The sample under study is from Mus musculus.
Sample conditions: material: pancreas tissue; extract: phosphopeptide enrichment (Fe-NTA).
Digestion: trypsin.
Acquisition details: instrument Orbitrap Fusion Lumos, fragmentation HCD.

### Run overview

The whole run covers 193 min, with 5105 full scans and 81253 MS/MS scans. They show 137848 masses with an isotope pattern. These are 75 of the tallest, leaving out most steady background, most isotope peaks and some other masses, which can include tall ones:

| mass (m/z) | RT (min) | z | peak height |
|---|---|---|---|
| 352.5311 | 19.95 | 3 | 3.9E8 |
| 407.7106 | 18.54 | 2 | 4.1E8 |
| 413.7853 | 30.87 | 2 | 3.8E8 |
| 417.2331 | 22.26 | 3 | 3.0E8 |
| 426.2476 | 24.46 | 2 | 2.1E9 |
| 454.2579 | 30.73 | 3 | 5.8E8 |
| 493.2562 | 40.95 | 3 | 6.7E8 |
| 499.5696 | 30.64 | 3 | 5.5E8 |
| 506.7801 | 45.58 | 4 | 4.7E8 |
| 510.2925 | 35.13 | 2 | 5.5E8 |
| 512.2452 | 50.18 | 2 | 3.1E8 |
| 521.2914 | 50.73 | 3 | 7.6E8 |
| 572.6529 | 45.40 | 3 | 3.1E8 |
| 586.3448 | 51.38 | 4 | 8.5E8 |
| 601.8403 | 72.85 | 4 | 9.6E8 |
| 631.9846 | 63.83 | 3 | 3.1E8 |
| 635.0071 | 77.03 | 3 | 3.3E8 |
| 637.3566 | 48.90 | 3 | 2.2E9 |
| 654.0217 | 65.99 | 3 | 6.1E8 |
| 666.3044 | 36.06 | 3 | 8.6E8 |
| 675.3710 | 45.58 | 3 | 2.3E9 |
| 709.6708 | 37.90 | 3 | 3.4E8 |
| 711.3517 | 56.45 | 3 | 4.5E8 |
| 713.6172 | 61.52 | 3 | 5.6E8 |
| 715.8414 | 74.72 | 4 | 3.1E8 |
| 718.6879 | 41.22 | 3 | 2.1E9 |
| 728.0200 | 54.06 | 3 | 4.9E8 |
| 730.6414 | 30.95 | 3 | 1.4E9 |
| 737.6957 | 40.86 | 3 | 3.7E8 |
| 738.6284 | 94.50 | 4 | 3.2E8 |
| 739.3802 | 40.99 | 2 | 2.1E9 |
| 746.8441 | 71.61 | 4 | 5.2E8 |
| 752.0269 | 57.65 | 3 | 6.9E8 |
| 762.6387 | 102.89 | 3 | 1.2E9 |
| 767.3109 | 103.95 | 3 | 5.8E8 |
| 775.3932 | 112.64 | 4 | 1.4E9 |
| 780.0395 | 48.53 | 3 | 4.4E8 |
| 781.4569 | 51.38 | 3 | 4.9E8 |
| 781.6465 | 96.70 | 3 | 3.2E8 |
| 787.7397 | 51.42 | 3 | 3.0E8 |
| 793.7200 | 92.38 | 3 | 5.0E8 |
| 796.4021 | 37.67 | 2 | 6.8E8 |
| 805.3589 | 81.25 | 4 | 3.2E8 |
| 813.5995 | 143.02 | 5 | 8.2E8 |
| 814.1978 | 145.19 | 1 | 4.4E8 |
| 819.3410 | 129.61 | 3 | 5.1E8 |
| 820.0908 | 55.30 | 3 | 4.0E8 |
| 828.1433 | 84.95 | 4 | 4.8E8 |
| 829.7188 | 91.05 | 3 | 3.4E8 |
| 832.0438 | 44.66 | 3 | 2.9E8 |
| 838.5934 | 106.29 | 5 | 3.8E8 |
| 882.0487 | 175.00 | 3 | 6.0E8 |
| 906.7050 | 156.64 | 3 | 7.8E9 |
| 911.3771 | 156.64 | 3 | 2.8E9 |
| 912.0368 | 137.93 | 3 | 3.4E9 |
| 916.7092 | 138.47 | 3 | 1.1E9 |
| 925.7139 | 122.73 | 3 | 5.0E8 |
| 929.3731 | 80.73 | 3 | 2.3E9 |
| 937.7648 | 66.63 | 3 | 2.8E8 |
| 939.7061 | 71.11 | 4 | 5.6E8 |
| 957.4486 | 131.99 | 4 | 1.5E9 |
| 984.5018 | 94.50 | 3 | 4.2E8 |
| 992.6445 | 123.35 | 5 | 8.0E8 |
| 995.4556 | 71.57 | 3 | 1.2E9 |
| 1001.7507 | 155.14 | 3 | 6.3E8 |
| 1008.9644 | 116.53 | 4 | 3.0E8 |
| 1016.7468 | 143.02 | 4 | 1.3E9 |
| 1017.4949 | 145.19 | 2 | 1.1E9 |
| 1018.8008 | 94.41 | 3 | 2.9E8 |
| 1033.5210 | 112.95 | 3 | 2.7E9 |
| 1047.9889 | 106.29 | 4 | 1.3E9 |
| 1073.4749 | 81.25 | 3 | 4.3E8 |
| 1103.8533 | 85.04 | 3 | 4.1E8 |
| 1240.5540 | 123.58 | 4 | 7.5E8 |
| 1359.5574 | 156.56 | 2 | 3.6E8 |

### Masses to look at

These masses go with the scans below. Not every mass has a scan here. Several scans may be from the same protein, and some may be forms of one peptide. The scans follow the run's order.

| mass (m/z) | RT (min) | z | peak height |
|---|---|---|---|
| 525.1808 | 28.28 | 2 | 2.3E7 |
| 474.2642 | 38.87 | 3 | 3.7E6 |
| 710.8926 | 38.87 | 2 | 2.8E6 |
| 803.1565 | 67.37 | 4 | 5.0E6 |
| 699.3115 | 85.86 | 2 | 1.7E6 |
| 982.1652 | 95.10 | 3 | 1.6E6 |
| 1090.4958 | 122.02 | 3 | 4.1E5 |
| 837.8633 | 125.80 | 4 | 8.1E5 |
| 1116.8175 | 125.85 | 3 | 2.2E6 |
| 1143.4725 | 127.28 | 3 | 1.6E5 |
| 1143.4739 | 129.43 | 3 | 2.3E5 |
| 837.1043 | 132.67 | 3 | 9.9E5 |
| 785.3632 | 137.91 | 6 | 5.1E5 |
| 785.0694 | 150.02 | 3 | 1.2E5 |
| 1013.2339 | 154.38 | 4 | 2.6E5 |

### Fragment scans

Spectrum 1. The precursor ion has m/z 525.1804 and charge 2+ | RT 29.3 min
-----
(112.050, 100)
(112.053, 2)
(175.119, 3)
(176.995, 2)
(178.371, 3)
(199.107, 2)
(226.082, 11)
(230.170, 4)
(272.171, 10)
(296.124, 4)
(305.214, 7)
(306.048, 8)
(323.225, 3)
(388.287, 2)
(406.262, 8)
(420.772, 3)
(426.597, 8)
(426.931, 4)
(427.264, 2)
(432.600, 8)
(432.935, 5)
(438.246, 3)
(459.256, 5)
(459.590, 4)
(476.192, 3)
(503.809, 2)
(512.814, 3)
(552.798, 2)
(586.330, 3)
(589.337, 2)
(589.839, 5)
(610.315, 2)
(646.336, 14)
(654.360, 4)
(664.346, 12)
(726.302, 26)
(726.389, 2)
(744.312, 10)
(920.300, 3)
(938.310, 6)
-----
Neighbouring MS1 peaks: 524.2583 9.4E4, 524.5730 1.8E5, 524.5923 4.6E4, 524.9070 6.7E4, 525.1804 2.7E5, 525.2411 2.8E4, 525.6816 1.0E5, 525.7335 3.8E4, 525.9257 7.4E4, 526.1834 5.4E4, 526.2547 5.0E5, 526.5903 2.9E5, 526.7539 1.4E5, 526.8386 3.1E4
Interpreted peaks:
| m/z | ion |
|---|---|
| 175.12 | y(1) +R |
| 726.30 | y(5) |
| 226.08 | b(2)-H3PO4 |
| 306.05 | b(2)-H2O |
| 476.19 | prec-H3PO4 2+ |
Candidate: (+42.01)-S(+79.97)NS(+79.97)RNNR
Certainty: fairly high
Lower-ranked matches: none

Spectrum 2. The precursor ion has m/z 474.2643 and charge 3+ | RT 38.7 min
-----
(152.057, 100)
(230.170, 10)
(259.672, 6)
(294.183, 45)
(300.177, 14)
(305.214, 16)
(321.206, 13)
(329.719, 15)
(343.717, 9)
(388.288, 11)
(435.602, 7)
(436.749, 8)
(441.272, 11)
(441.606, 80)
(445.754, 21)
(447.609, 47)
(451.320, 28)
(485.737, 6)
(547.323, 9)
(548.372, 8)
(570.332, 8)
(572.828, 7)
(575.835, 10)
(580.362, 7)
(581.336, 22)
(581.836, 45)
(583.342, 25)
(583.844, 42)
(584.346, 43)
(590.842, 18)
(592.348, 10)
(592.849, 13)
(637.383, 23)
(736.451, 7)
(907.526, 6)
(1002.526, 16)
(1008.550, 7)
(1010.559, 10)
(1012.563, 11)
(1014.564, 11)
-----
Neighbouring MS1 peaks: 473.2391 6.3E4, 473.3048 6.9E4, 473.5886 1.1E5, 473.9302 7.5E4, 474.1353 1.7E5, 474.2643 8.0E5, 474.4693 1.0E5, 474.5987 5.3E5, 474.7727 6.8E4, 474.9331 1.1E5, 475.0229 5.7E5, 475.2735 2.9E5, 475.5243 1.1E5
Interpreted peaks:
| m/z | ion |
|---|---|
| 451.32 | y(1) +K(+304.21) |
| 580.36 | y(2) +E |
| 637.38 | y(3) +G |
| 736.45 | y(4) +V |
| 259.67 | b(2) 2+ +(+304.21)-RG |
| 485.74 | b(6) 2+ |
| 294.18 | b(3)-H3PO4 2+ |
| 343.72 | b(4)-H3PO4 2+ |
| 436.75 | b(6)-H3PO4 2+ |
| 441.61 | prec-H3PO4 3+ |
| 305.21 | cleaved tag |
Candidate: (+304.21)-RGS(+79.97)VGEK(+304.21)
Certainty: high
Lower-ranked matches: none

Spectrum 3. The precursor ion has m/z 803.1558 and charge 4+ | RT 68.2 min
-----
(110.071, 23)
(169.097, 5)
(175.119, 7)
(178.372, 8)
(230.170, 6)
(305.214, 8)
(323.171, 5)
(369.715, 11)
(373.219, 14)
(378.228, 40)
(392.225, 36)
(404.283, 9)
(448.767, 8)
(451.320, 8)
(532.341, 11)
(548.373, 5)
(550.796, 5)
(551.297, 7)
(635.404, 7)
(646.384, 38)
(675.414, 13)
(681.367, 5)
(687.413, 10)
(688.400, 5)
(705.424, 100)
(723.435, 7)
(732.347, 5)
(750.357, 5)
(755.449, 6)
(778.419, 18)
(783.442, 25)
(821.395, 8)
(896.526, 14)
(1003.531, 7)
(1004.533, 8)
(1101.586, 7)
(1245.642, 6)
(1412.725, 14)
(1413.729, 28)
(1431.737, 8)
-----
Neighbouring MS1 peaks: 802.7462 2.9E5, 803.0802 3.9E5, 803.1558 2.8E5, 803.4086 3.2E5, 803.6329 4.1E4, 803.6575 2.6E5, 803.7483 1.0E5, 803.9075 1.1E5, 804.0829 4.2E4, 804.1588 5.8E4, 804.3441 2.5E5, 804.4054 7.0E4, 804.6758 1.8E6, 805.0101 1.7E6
Interpreted peaks:
| m/z | ion |
|---|---|
| 451.32 | y(1) +K(+304.21) |
| 635.40 | y(3) +PS |
| 750.36 | b(5) |
| 821.40 | b(6) +A |
| 732.35 | b(5)-H2O |
| 305.21 | cleaved tag |
Candidate: (+304.21)-EGDGSATTDAAPATS(+79.97)PK(+304.21)AEEPSK(+304.21)
Certainty: low
Lower-ranked matches: (+304.21)-EGDGSAT(+79.97)TDAAPATSPK(+304.21)AEEPSK(+304.21), very low; (+304.21)-EGDGSATT(+79.97)DAAPATSPK(+304.21)AEEPSK(+304.21), very low; (+304.21)-EGDGSATTDAAPAT(+79.97)SPK(+304.21)AEEPSK(+304.21), very low
Localization is not certain.

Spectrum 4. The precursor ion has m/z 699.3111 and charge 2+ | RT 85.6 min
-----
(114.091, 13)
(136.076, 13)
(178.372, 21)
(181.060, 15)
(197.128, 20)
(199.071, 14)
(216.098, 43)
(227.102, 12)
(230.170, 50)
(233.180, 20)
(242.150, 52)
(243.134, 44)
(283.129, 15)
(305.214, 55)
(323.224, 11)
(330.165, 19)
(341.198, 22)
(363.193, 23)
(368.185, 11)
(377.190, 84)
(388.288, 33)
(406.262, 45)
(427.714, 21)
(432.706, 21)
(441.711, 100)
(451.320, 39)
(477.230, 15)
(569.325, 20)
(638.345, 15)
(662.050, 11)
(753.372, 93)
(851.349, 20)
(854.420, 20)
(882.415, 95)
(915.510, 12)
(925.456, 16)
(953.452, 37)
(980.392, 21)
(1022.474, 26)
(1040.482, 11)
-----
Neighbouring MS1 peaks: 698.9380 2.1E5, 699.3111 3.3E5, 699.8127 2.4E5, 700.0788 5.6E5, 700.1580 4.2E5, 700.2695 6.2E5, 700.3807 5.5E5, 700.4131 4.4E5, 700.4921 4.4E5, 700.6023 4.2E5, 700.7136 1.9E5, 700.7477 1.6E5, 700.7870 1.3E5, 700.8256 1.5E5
Interpreted peaks:
| m/z | ion |
|---|---|
| 406.26 | b(1) +(+304.21)-T |
| 569.33 | b(2) +Y |
| 851.35 | b(4) +S(+79.97)D |
| 980.39 | b(5) +E |
| 114.09 | y(1)-H2O |
| 242.15 | y(2)-H2O |
| 243.13 | y(2)-NH3 |
| 330.17 | y(3)-NH3 |
| 638.35 | b(3)-H3PO4 |
| 753.37 | b(4)-H3PO4 |
| 882.42 | b(5)-H3PO4 |
| 953.45 | b(6)-H3PO4 |
| 1040.48 | b(7)-H3PO4 |
| 136.08 | imm Y |
| 305.21 | cleaved tag |
Candidate: (+304.21)-TYS(+79.97)DEASQL
Certainty: high
Lower-ranked matches: none

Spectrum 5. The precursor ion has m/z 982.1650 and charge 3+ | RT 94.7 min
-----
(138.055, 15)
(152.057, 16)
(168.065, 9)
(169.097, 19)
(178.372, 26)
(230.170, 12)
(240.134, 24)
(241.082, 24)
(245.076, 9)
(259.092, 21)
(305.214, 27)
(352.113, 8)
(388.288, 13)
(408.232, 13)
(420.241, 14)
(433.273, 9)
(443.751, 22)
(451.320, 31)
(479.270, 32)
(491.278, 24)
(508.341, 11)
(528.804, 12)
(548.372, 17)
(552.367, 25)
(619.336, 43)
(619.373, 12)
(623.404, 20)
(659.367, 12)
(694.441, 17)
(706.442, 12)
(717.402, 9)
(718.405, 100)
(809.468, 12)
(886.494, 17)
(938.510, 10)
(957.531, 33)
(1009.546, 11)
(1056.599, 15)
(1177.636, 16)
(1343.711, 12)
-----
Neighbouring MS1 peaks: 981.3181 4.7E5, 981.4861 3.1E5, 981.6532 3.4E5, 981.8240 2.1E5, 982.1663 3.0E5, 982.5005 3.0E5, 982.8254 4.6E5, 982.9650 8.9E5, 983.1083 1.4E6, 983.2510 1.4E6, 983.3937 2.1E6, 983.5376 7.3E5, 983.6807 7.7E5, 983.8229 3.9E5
Interpreted peaks:
| m/z | ion |
|---|---|
| 451.32 | y(1) +K(+304.21) |
| 552.37 | y(2) +T |
| 623.40 | y(3) +A |
| 694.44 | y(4) +A |
| 809.47 | y(5) +D |
| 938.51 | y(6) +E |
| 1009.55 | y(7) +A |
| 1177.64 | y(9) +PA |
| 433.27 | b(1) +(+304.21)-Q |
| 619.34 | b(3) +AD |
| 718.41 | b(4) +V |
| 886.49 | b(6) +PA |
| 957.53 | b(7) +A |
| 1056.60 | b(8) +V |
| 1343.71 | b(11) +TDA |
| 169.10 | int PA |
| 240.13 | int PAA |
| 245.08 | int ED |
| 305.21 | cleaved tag |
Candidate: (+304.21)-QADVPAAVTDAAATT(+79.97)PAAEDAATK(+304.21)
Certainty: medium
Lower-ranked matches: (+304.21)-QADVPAAVTDAAAT(+79.97)TPAAEDAATK(+304.21), very low
Localization is not certain.

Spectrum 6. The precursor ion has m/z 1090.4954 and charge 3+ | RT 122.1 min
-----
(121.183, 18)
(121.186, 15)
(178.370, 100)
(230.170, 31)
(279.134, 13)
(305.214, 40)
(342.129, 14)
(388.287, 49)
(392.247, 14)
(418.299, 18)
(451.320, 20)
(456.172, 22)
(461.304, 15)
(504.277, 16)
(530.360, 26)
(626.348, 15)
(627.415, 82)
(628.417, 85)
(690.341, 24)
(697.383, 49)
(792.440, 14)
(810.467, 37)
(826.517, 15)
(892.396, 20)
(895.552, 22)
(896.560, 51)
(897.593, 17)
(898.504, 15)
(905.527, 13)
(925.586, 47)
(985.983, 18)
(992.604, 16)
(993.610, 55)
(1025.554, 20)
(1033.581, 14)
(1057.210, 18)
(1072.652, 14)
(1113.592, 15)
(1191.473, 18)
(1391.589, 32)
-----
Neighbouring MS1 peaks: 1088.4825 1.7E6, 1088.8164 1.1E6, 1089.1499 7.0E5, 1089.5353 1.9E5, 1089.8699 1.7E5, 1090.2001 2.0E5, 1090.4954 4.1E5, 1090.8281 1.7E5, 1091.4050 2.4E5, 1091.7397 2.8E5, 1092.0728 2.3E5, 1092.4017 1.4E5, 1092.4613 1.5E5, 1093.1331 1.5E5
Interpreted peaks:
| m/z | ion |
|---|---|
| 504.28 | y(4) |
| 690.34 | y(6) +GE |
| 892.40 | y(8) +SD |
| 626.35 | b(3) +(+304.21)-GYT |
| 697.38 | b(4) +A |
| 810.47 | b(5) +L |
| 1025.55 | b(7) +SQ |
| 1191.47 | y(11)-H3PO4 |
| 1391.59 | y(13)-H3PO4 |
| 342.13 | int PDE |
| 456.17 | int PDEN |
| 305.21 | cleaved tag |
Candidate: (+304.21)-GYTALSQSPDENLVSLDS(+79.97)DSDGELESR picked at isotope +1
Certainty: medium
Lower-ranked matches: (+304.21)-GYTALSQS(+79.97)PDENLVSLDSDSDGELESR picked at isotope +1, very low
Localization is not certain.

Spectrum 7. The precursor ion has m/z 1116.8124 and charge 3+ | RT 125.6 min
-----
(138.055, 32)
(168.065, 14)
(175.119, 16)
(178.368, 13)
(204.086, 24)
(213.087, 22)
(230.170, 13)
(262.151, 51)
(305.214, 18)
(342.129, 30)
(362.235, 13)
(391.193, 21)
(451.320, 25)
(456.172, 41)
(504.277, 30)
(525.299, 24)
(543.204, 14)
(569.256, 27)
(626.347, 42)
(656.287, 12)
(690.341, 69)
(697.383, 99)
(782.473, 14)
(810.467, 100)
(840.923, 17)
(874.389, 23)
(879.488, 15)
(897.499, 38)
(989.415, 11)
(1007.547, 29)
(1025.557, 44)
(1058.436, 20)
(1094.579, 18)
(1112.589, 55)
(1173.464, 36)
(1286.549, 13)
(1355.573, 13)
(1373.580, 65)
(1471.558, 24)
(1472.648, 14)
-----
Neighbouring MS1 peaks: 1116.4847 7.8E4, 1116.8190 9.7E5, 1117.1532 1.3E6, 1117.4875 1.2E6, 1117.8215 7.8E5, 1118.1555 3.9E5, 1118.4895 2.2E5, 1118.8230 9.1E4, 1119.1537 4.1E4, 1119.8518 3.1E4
Interpreted peaks:
| m/z | ion |
|---|---|
| 175.12 | y(1) +R |
| 262.15 | y(2) +S |
| 391.19 | y(3) +E |
| 504.28 | y(4) +L |
| 690.34 | y(6) +GE |
| 362.24 | b(1) +(+304.21)-G |
| 525.30 | b(2) +Y |
| 626.35 | b(3) +T |
| 697.38 | b(4) +A |
| 810.47 | b(5) +L |
| 897.50 | b(6) +S |
| 1025.56 | b(7) +Q |
| 1112.59 | b(8) +S |
| 874.39 | y(8)-H3PO4 |
| 989.42 | y(9)-H3PO4 |
| 1471.56 | y(13)-H3PO4 |
| 879.49 | b(6)-H2O |
| 1007.55 | b(7)-H2O |
| 1094.58 | b(8)-H2O |
| 782.47 | a(5) |
| 213.09 | int PD |
| 342.13 | int PDE |
| 456.17 | int PDEN |
| 569.26 | int PDENL |
| 305.21 | cleaved tag |
Candidate: (+304.21)-GYTALSQSPDENLVSLDS(+79.97)DS(+79.97)DGELESR
Certainty: fairly high
Lower-ranked matches: (+304.21)-GYTALSQSPDENLVS(+79.97)LDSDS(+79.97)DGELESR, very low
Localization is not certain.

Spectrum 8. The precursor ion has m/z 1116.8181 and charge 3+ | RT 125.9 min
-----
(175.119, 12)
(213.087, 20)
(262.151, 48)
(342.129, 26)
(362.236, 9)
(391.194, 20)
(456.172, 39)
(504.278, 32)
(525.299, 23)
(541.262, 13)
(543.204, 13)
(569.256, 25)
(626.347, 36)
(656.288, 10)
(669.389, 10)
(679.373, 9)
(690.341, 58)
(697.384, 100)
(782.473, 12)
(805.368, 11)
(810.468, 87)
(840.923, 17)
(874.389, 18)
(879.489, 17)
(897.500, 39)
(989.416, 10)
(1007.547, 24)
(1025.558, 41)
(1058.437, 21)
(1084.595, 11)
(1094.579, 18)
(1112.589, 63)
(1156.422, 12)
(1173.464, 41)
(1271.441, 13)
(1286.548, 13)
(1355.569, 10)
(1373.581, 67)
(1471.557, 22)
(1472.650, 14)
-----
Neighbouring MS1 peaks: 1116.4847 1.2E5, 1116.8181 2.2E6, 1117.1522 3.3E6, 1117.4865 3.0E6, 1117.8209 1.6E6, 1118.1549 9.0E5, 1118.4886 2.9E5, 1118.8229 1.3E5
The same precursor as scan 7 and at about the same time. Shared peaks include scan 7's b(6), b(7), b(8), y(1), y(2), y(3), y(4) and y(6).
Interpreted peaks:
| m/z | ion |
|---|---|
| 175.12 | y(1) +R |
| 262.15 | y(2) +S |
| 391.19 | y(3) +E |
| 504.28 | y(4) +L |
| 690.34 | y(6) +GE |
| 805.37 | y(7) +D |
| 362.24 | b(1) +(+304.21)-G |
| 525.30 | b(2) +Y |
| 626.35 | b(3) +T |
| 697.38 | b(4) +A |
| 810.47 | b(5) +L |
| 897.50 | b(6) +S |
| 1025.56 | b(7) +Q |
| 1112.59 | b(8) +S |
| 874.39 | y(8)-H3PO4 |
| 989.42 | y(9)-H3PO4 |
| 1156.42 | y(10)-H3PO4 |
| 1271.44 | y(11)-H3PO4 |
| 1471.56 | y(13)-H3PO4 |
| 679.37 | b(4)-H2O |
| 879.49 | b(6)-H2O |
| 1007.55 | b(7)-H2O |
| 1094.58 | b(8)-H2O |
| 669.39 | a(4) |
| 782.47 | a(5) |
| 1084.60 | a(8) |
| 213.09 | int PD |
| 342.13 | int PDE |
| 456.17 | int PDEN |
| 569.26 | int PDENL |
Candidate: (+304.21)-GYTALSQSPDENLVSLDS(+79.97)DS(+79.97)DGELESR
Certainty: high
Lower-ranked matches: none

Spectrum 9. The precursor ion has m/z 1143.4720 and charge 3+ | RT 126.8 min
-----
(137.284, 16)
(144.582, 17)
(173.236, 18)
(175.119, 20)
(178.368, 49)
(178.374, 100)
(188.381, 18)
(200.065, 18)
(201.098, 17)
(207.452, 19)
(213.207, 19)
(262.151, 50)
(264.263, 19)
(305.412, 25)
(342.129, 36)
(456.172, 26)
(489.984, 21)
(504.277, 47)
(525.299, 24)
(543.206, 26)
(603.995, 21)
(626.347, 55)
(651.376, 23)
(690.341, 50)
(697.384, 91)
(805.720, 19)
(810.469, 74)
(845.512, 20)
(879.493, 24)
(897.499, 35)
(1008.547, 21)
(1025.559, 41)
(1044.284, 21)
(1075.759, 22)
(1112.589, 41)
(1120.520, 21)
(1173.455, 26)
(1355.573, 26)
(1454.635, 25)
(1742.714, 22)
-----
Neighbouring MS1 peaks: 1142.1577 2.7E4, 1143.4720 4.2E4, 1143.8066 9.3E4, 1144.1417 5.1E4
Against scan 8, this peptide measures about 79.96 Da heavier. The peaks in common include scan 8's b(5), b(6), b(7), b(8), y(1), y(2), y(4) and y(6).
Interpreted peaks:
| m/z | ion |
|---|---|
| 175.12 | y(1) +R |
| 262.15 | y(2) +S |
| 504.28 | y(4) +LE |
| 690.34 | y(6) +GE |
| 525.30 | b(2) +(+304.21)-GY |
| 626.35 | b(3) +T |
| 697.38 | b(4) +A |
| 810.47 | b(5) +L |
| 897.50 | b(6) +S |
| 1025.56 | b(7) +Q |
| 1112.59 | b(8) +S |
| 879.49 | b(6)-H2O |
| 342.13 | int PDE |
| 456.17 | int PDEN |
Candidate: (+304.21)-GYTALSQSPDENLVS(+79.97)LDS(+79.97)DS(+79.97)DGELESR
Certainty: medium
Lower-ranked matches: none

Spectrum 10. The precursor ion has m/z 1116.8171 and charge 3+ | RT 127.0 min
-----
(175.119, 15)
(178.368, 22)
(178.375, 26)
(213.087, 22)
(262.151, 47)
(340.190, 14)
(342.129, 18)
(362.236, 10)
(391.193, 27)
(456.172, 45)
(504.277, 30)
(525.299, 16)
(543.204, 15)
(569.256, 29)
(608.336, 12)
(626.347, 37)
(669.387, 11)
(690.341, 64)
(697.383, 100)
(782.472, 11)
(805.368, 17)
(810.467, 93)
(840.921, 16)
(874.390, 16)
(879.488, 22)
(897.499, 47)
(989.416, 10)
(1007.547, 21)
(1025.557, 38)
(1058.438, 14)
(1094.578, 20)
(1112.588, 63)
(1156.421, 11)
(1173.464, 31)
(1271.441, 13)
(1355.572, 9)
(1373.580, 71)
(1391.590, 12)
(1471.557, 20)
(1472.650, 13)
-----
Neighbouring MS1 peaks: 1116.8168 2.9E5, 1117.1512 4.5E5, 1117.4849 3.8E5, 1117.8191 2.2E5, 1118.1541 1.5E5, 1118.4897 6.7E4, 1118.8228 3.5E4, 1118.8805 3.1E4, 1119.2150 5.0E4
The same precursor as scan 8. The peaks in common include that scan's b(7), b(8), y(1), y(2), y(3), y(4), y(6) and y(7).
Interpreted peaks:
| m/z | ion |
|---|---|
| 175.12 | y(1) +R |
| 262.15 | y(2) +S |
| 391.19 | y(3) +E |
| 504.28 | y(4) +L |
| 690.34 | y(6) +GE |
| 805.37 | y(7) +D |
| 362.24 | b(1) +(+304.21)-G |
| 525.30 | b(2) +Y |
| 626.35 | b(3) +T |
| 697.38 | b(4) +A |
| 810.47 | b(5) +L |
| 897.50 | b(6) +S |
| 1025.56 | b(7) +Q |
| 1112.59 | b(8) +S |
| 874.39 | y(8)-H3PO4 |
| 989.42 | y(9)-H3PO4 |
| 1156.42 | y(10)-H3PO4 |
| 1271.44 | y(11)-H3PO4 |
| 1471.56 | y(13)-H3PO4 |
| 608.34 | b(3)-H2O |
| 879.49 | b(6)-H2O |
| 1007.55 | b(7)-H2O |
| 1094.58 | b(8)-H2O |
| 669.39 | a(4) |
| 782.47 | a(5) |
| 213.09 | int PD |
| 342.13 | int PDE |
| 456.17 | int PDEN |
| 569.26 | int PDENL |
Candidate: (+304.21)-GYTALSQSPDENLVSLDS(+79.97)DS(+79.97)DGELESR
Certainty: high
Lower-ranked matches: none

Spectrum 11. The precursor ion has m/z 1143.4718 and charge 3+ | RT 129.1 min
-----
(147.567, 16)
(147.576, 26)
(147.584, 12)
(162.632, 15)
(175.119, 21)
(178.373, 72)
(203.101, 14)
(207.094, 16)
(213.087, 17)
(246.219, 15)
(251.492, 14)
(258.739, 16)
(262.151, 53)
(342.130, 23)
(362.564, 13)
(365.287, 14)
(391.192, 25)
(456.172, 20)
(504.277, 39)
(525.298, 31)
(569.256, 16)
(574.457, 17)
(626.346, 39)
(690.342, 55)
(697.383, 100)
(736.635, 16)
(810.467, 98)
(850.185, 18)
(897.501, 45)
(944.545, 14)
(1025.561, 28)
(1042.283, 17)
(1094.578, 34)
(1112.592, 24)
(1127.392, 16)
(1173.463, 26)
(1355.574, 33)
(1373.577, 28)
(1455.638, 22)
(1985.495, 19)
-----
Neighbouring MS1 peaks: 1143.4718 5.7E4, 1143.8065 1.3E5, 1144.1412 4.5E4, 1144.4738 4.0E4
Interpreted peaks:
| m/z | ion |
|---|---|
| 175.12 | y(1) +R |
| 262.15 | y(2) +S |
| 391.19 | y(3) +E |
| 504.28 | y(4) +L |
| 690.34 | y(6) +GE |
| 525.30 | b(2) +(+304.21)-GY |
| 626.35 | b(3) +T |
| 697.38 | b(4) +A |
| 810.47 | b(5) +L |
| 897.50 | b(6) +S |
| 1025.56 | b(7) +Q |
| 1112.59 | b(8) +S |
| 1094.58 | b(8)-H2O |
| 213.09 | int PD |
| 342.13 | int PDE |
| 456.17 | int PDEN |
| 569.26 | int PDENL |
Candidate: (+304.21)-GYTALSQSPDENLVS(+79.97)LDS(+79.97)DS(+79.97)DGELESR
Certainty: low
Lower-ranked matches: (+304.21)-GYTALSQS(+79.97)PDENLVSLDS(+79.97)DS(+79.97)DGELESR, very low; (+304.21)-GYTALSQS(+79.97)PDENLVS(+79.97)LDS(+79.97)DSDGELESR, very low; (+304.21)-GYTALSQS(+79.97)PDENLVS(+79.97)LDSDS(+79.97)DGELESR, very low
Localization is not certain.

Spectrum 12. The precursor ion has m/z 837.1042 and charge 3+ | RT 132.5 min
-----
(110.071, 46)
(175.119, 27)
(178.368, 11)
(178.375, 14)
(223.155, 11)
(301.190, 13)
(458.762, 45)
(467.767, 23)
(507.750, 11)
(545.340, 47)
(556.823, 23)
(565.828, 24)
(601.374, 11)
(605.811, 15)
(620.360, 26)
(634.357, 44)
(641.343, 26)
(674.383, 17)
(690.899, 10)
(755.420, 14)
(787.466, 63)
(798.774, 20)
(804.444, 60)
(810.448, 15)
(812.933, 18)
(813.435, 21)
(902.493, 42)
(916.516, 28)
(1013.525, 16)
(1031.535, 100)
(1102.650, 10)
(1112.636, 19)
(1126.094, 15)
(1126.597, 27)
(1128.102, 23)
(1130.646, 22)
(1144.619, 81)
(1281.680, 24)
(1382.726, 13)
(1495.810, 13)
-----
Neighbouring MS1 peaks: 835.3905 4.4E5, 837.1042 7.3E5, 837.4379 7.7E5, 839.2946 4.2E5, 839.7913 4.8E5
Interpreted peaks:
| m/z | ion |
|---|---|
| 175.12 | y(1) +R |
| 545.34 | y(5) |
| 674.38 | y(6) +E |
| 787.47 | y(7) +I |
| 902.49 | y(8) +D |
| 1031.54 | y(9) +E |
| 1144.62 | y(10) +L |
| 1281.68 | y(11) +H |
| 641.34 | y(11) 2+ |
| 1382.73 | y(12) +T |
| 1495.81 | y(13) +L |
| 507.75 | b(6) 2+ |
| 1013.53 | y(9)-H2O |
| 601.37 | b(3)-H3PO4 |
| 301.19 | b(3)-H3PO4 2+ |
| 916.52 | b(6)-H3PO4 |
| 458.76 | b(6)-H3PO4 2+ |
| 1130.65 | b(8)-H3PO4 |
| 565.83 | b(8)-H3PO4 2+ |
| 605.81 | b(8)-H2O 2+ |
| 634.36 | b(9)-H3PO4 2+ |
| 690.90 | b(10)-H3PO4 2+ |
| 755.42 | b(11)-H3PO4 2+ |
| 812.93 | b(12)-H3PO4 2+ |
| 804.44 | prec-H3PO4 3+ |
| 110.07 | imm H |
| 813.44 | b(12)-H3PO4 2+ M+1 |
Candidate: (+304.21)-RAS(+79.97)LSDLTHLEDIEGLTVR
Certainty: fairly high
Lower-ranked matches: none

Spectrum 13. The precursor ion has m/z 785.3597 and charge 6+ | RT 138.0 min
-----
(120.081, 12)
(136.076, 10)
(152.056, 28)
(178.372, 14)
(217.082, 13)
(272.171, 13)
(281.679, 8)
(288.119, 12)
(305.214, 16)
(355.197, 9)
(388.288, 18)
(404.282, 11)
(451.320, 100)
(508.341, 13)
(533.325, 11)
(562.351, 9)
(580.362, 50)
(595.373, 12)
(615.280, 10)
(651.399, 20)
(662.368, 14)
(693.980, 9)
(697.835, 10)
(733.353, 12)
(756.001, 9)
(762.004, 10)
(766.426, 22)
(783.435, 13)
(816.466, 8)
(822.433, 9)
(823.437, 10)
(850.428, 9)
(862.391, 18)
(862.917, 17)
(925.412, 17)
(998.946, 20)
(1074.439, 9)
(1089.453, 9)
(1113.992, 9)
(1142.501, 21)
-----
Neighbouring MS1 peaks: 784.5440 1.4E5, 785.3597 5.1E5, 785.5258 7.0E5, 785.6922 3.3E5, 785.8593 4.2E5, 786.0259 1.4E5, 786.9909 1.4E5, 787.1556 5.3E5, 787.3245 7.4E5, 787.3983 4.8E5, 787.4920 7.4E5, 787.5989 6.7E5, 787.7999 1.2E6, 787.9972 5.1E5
Interpreted peaks: nothing assigned
Candidate: no reliable match

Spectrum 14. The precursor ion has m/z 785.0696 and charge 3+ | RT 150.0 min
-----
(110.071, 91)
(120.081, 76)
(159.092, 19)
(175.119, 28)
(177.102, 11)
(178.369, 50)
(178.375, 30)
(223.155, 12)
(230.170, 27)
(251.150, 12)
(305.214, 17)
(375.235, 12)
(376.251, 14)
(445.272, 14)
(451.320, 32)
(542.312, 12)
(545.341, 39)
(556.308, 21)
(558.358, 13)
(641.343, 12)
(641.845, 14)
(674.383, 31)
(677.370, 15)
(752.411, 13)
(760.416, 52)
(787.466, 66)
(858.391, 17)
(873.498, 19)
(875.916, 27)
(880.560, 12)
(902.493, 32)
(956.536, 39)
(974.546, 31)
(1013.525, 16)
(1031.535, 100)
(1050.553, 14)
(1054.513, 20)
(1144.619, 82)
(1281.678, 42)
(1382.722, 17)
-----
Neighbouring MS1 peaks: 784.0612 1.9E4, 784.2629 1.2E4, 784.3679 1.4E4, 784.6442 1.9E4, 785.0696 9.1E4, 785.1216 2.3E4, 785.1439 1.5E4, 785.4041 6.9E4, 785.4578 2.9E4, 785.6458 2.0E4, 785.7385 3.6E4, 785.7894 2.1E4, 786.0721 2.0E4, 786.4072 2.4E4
Against scan 12, this peptide measures about 156.10 Da lighter. Shared peaks include scan 12's y(6), y(7), y(8), y(9), y(10), y(11), y(11) 2+ and y(12).
Interpreted peaks:
| m/z | ion |
|---|---|
| 175.12 | y(1) +R |
| 375.24 | y(3) +TV |
| 545.34 | y(5) +GL |
| 674.38 | y(6) +E |
| 787.47 | y(7) +I |
| 902.49 | y(8) +D |
| 1031.54 | y(9) +E |
| 1144.62 | y(10) +L |
| 1281.68 | y(11) +H |
| 641.34 | y(11) 2+ |
| 1382.72 | y(12) +T |
| 376.25 | b(1) +(+304.21)-A |
| 858.39 | b(5) |
| 1013.53 | y(9)-H2O |
| 445.27 | b(2)-H3PO4 |
| 558.36 | b(3)-H3PO4 |
| 760.42 | b(5)-H3PO4 |
| 873.50 | b(6)-H3PO4 |
| 974.55 | b(7)-H3PO4 |
| 1054.51 | b(7)-H2O |
| 556.31 | b(8)-H3PO4 2+ |
| 677.37 | b(10)-H3PO4 2+ |
| 752.41 | prec-H3PO4 3+ |
| 223.16 | int HL-CO |
| 251.15 | int HL |
| 110.07 | imm H |
| 305.21 | cleaved tag |
| 641.85 | y(11) 2+ M+1 |
Candidate: (+304.21)-AS(+79.97)LSDLTHLEDIEGLTVR
Certainty: fairly high
Lower-ranked matches: (+304.21)-ASLS(+79.97)DLTHLEDIEGLTVR, very low
Localization is not certain.

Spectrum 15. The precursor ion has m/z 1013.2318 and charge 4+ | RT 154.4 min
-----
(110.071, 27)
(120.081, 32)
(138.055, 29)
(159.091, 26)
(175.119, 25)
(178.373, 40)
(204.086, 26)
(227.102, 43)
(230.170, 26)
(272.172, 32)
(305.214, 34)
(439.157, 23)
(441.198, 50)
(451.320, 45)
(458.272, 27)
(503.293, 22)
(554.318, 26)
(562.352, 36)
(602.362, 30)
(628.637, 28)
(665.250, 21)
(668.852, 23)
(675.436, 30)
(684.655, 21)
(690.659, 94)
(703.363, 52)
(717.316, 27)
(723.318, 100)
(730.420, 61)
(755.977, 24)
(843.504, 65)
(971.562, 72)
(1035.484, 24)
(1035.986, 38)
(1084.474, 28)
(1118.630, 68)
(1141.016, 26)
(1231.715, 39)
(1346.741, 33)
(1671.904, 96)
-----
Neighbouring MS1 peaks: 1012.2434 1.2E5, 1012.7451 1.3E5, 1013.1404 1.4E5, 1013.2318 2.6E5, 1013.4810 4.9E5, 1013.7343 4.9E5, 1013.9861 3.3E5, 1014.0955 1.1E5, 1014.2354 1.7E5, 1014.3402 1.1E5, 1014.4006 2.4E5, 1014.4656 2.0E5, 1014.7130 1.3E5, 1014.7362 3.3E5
Interpreted peaks:
| m/z | ion |
|---|---|
| 175.12 | y(1) +R |
| 503.29 | y(4) +NTL |
| 602.36 | y(5) +V |
| 730.42 | y(6) +Q |
| 843.50 | y(7) +L |
| 971.56 | y(8) +Q |
| 1118.63 | y(9) +F |
| 1231.72 | y(10) +L |
| 1346.74 | y(11) +D |
| 1671.90 | y(14) +PEV |
| 755.98 | b(15) 3+ |
| 554.32 | b(5)-H3PO4 2+ |
| 668.85 | b(8)-H3PO4 2+ |
| 1084.47 | b(15)-H3PO4 2+ |
| 1141.02 | b(16)-H3PO4 2+ |
| 227.10 | int PE |
| 439.16 | int HDAD |
| 441.20 | int PEVD |
| 665.25 | int PEHDAD |
| 110.07 | imm H |
| 120.08 | imm F |
| 305.21 | cleaved tag |
Candidate: (+304.21)-K(+304.21)AS(+79.97)DDGGDS(+79.97)PEHDADIPEVDLFQLQVNTLR
Certainty: fairly high
Lower-ranked matches: none

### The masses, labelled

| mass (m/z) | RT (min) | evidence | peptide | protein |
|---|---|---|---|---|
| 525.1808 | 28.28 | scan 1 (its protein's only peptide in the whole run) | (+42.01)-S(+79.97)NS(+79.97)RNNR | Mib1 (rests on one peptide) |
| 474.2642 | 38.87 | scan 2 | (+304.21)-RGS(+79.97)VGEK(+304.21) | Rab11fip5 |
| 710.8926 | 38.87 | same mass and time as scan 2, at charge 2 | (+304.21)-RGS(+79.97)VGEK(+304.21) | Rab11fip5 |
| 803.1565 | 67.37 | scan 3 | (+304.21)-EGDGSATTDAAPATS(+79.97)PK(+304.21)AEEPSK(+304.21) (only a guess) | Gap43, if the peptide is right |
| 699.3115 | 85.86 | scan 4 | (+304.21)-TYS(+79.97)DEASQL | Rab11fip5 |
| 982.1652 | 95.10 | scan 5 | (+304.21)-QADVPAAVTDAAATT(+79.97)PAAEDAATK(+304.21) (site uncertain) | Gap43 |
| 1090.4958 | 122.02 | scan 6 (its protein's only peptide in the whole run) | (+304.21)-GYTALSQSPDENLVSLDS(+79.97)DSDGELESR picked at isotope +1 (uncertain) | Fam219b, if the peptide is right (rests on one peptide) |
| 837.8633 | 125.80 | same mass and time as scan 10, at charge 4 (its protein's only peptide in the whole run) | (+304.21)-GYTALSQSPDENLVSLDS(+79.97)DS(+79.97)DGELESR | Fam219b (rests on one peptide) |
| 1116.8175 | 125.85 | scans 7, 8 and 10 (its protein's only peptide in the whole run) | (+304.21)-GYTALSQSPDENLVSLDS(+79.97)DS(+79.97)DGELESR | Fam219b (rests on one peptide) |
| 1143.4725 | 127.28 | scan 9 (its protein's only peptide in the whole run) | (+304.21)-GYTALSQSPDENLVS(+79.97)LDS(+79.97)DS(+79.97)DGELESR (uncertain) | Fam219b, if the peptide is right (rests on one peptide) |
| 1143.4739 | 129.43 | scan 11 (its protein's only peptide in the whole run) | (+304.21)-GYTALSQSPDENLVS(+79.97)LDS(+79.97)DS(+79.97)DGELESR (only a guess) | Fam219b, if the peptide is right (rests on one peptide) |
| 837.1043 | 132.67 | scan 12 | (+304.21)-RAS(+79.97)LSDLTHLEDIEGLTVR | Rffl |
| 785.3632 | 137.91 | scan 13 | unassigned | - |
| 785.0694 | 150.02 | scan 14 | (+304.21)-AS(+79.97)LSDLTHLEDIEGLTVR (site uncertain) | Rffl |
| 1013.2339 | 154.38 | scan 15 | (+304.21)-K(+304.21)AS(+79.97)DDGGDS(+79.97)PEHDADIPEVDLFQLQVNTLR | Sap30l |

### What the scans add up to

- Scans 2 and 4: 2 peptides of Rab11 family-interacting protein 5 (Rab11fip5, Q8R361). These scans cover residues 305-313 and 472-478 of its 645 residues.
- Scans 12 and 14: 2 peptides of E3 ubiquitin-protein ligase rififylin (Rffl, Q6ZQM0). These scans cover residues 252-270 of its 377 residues.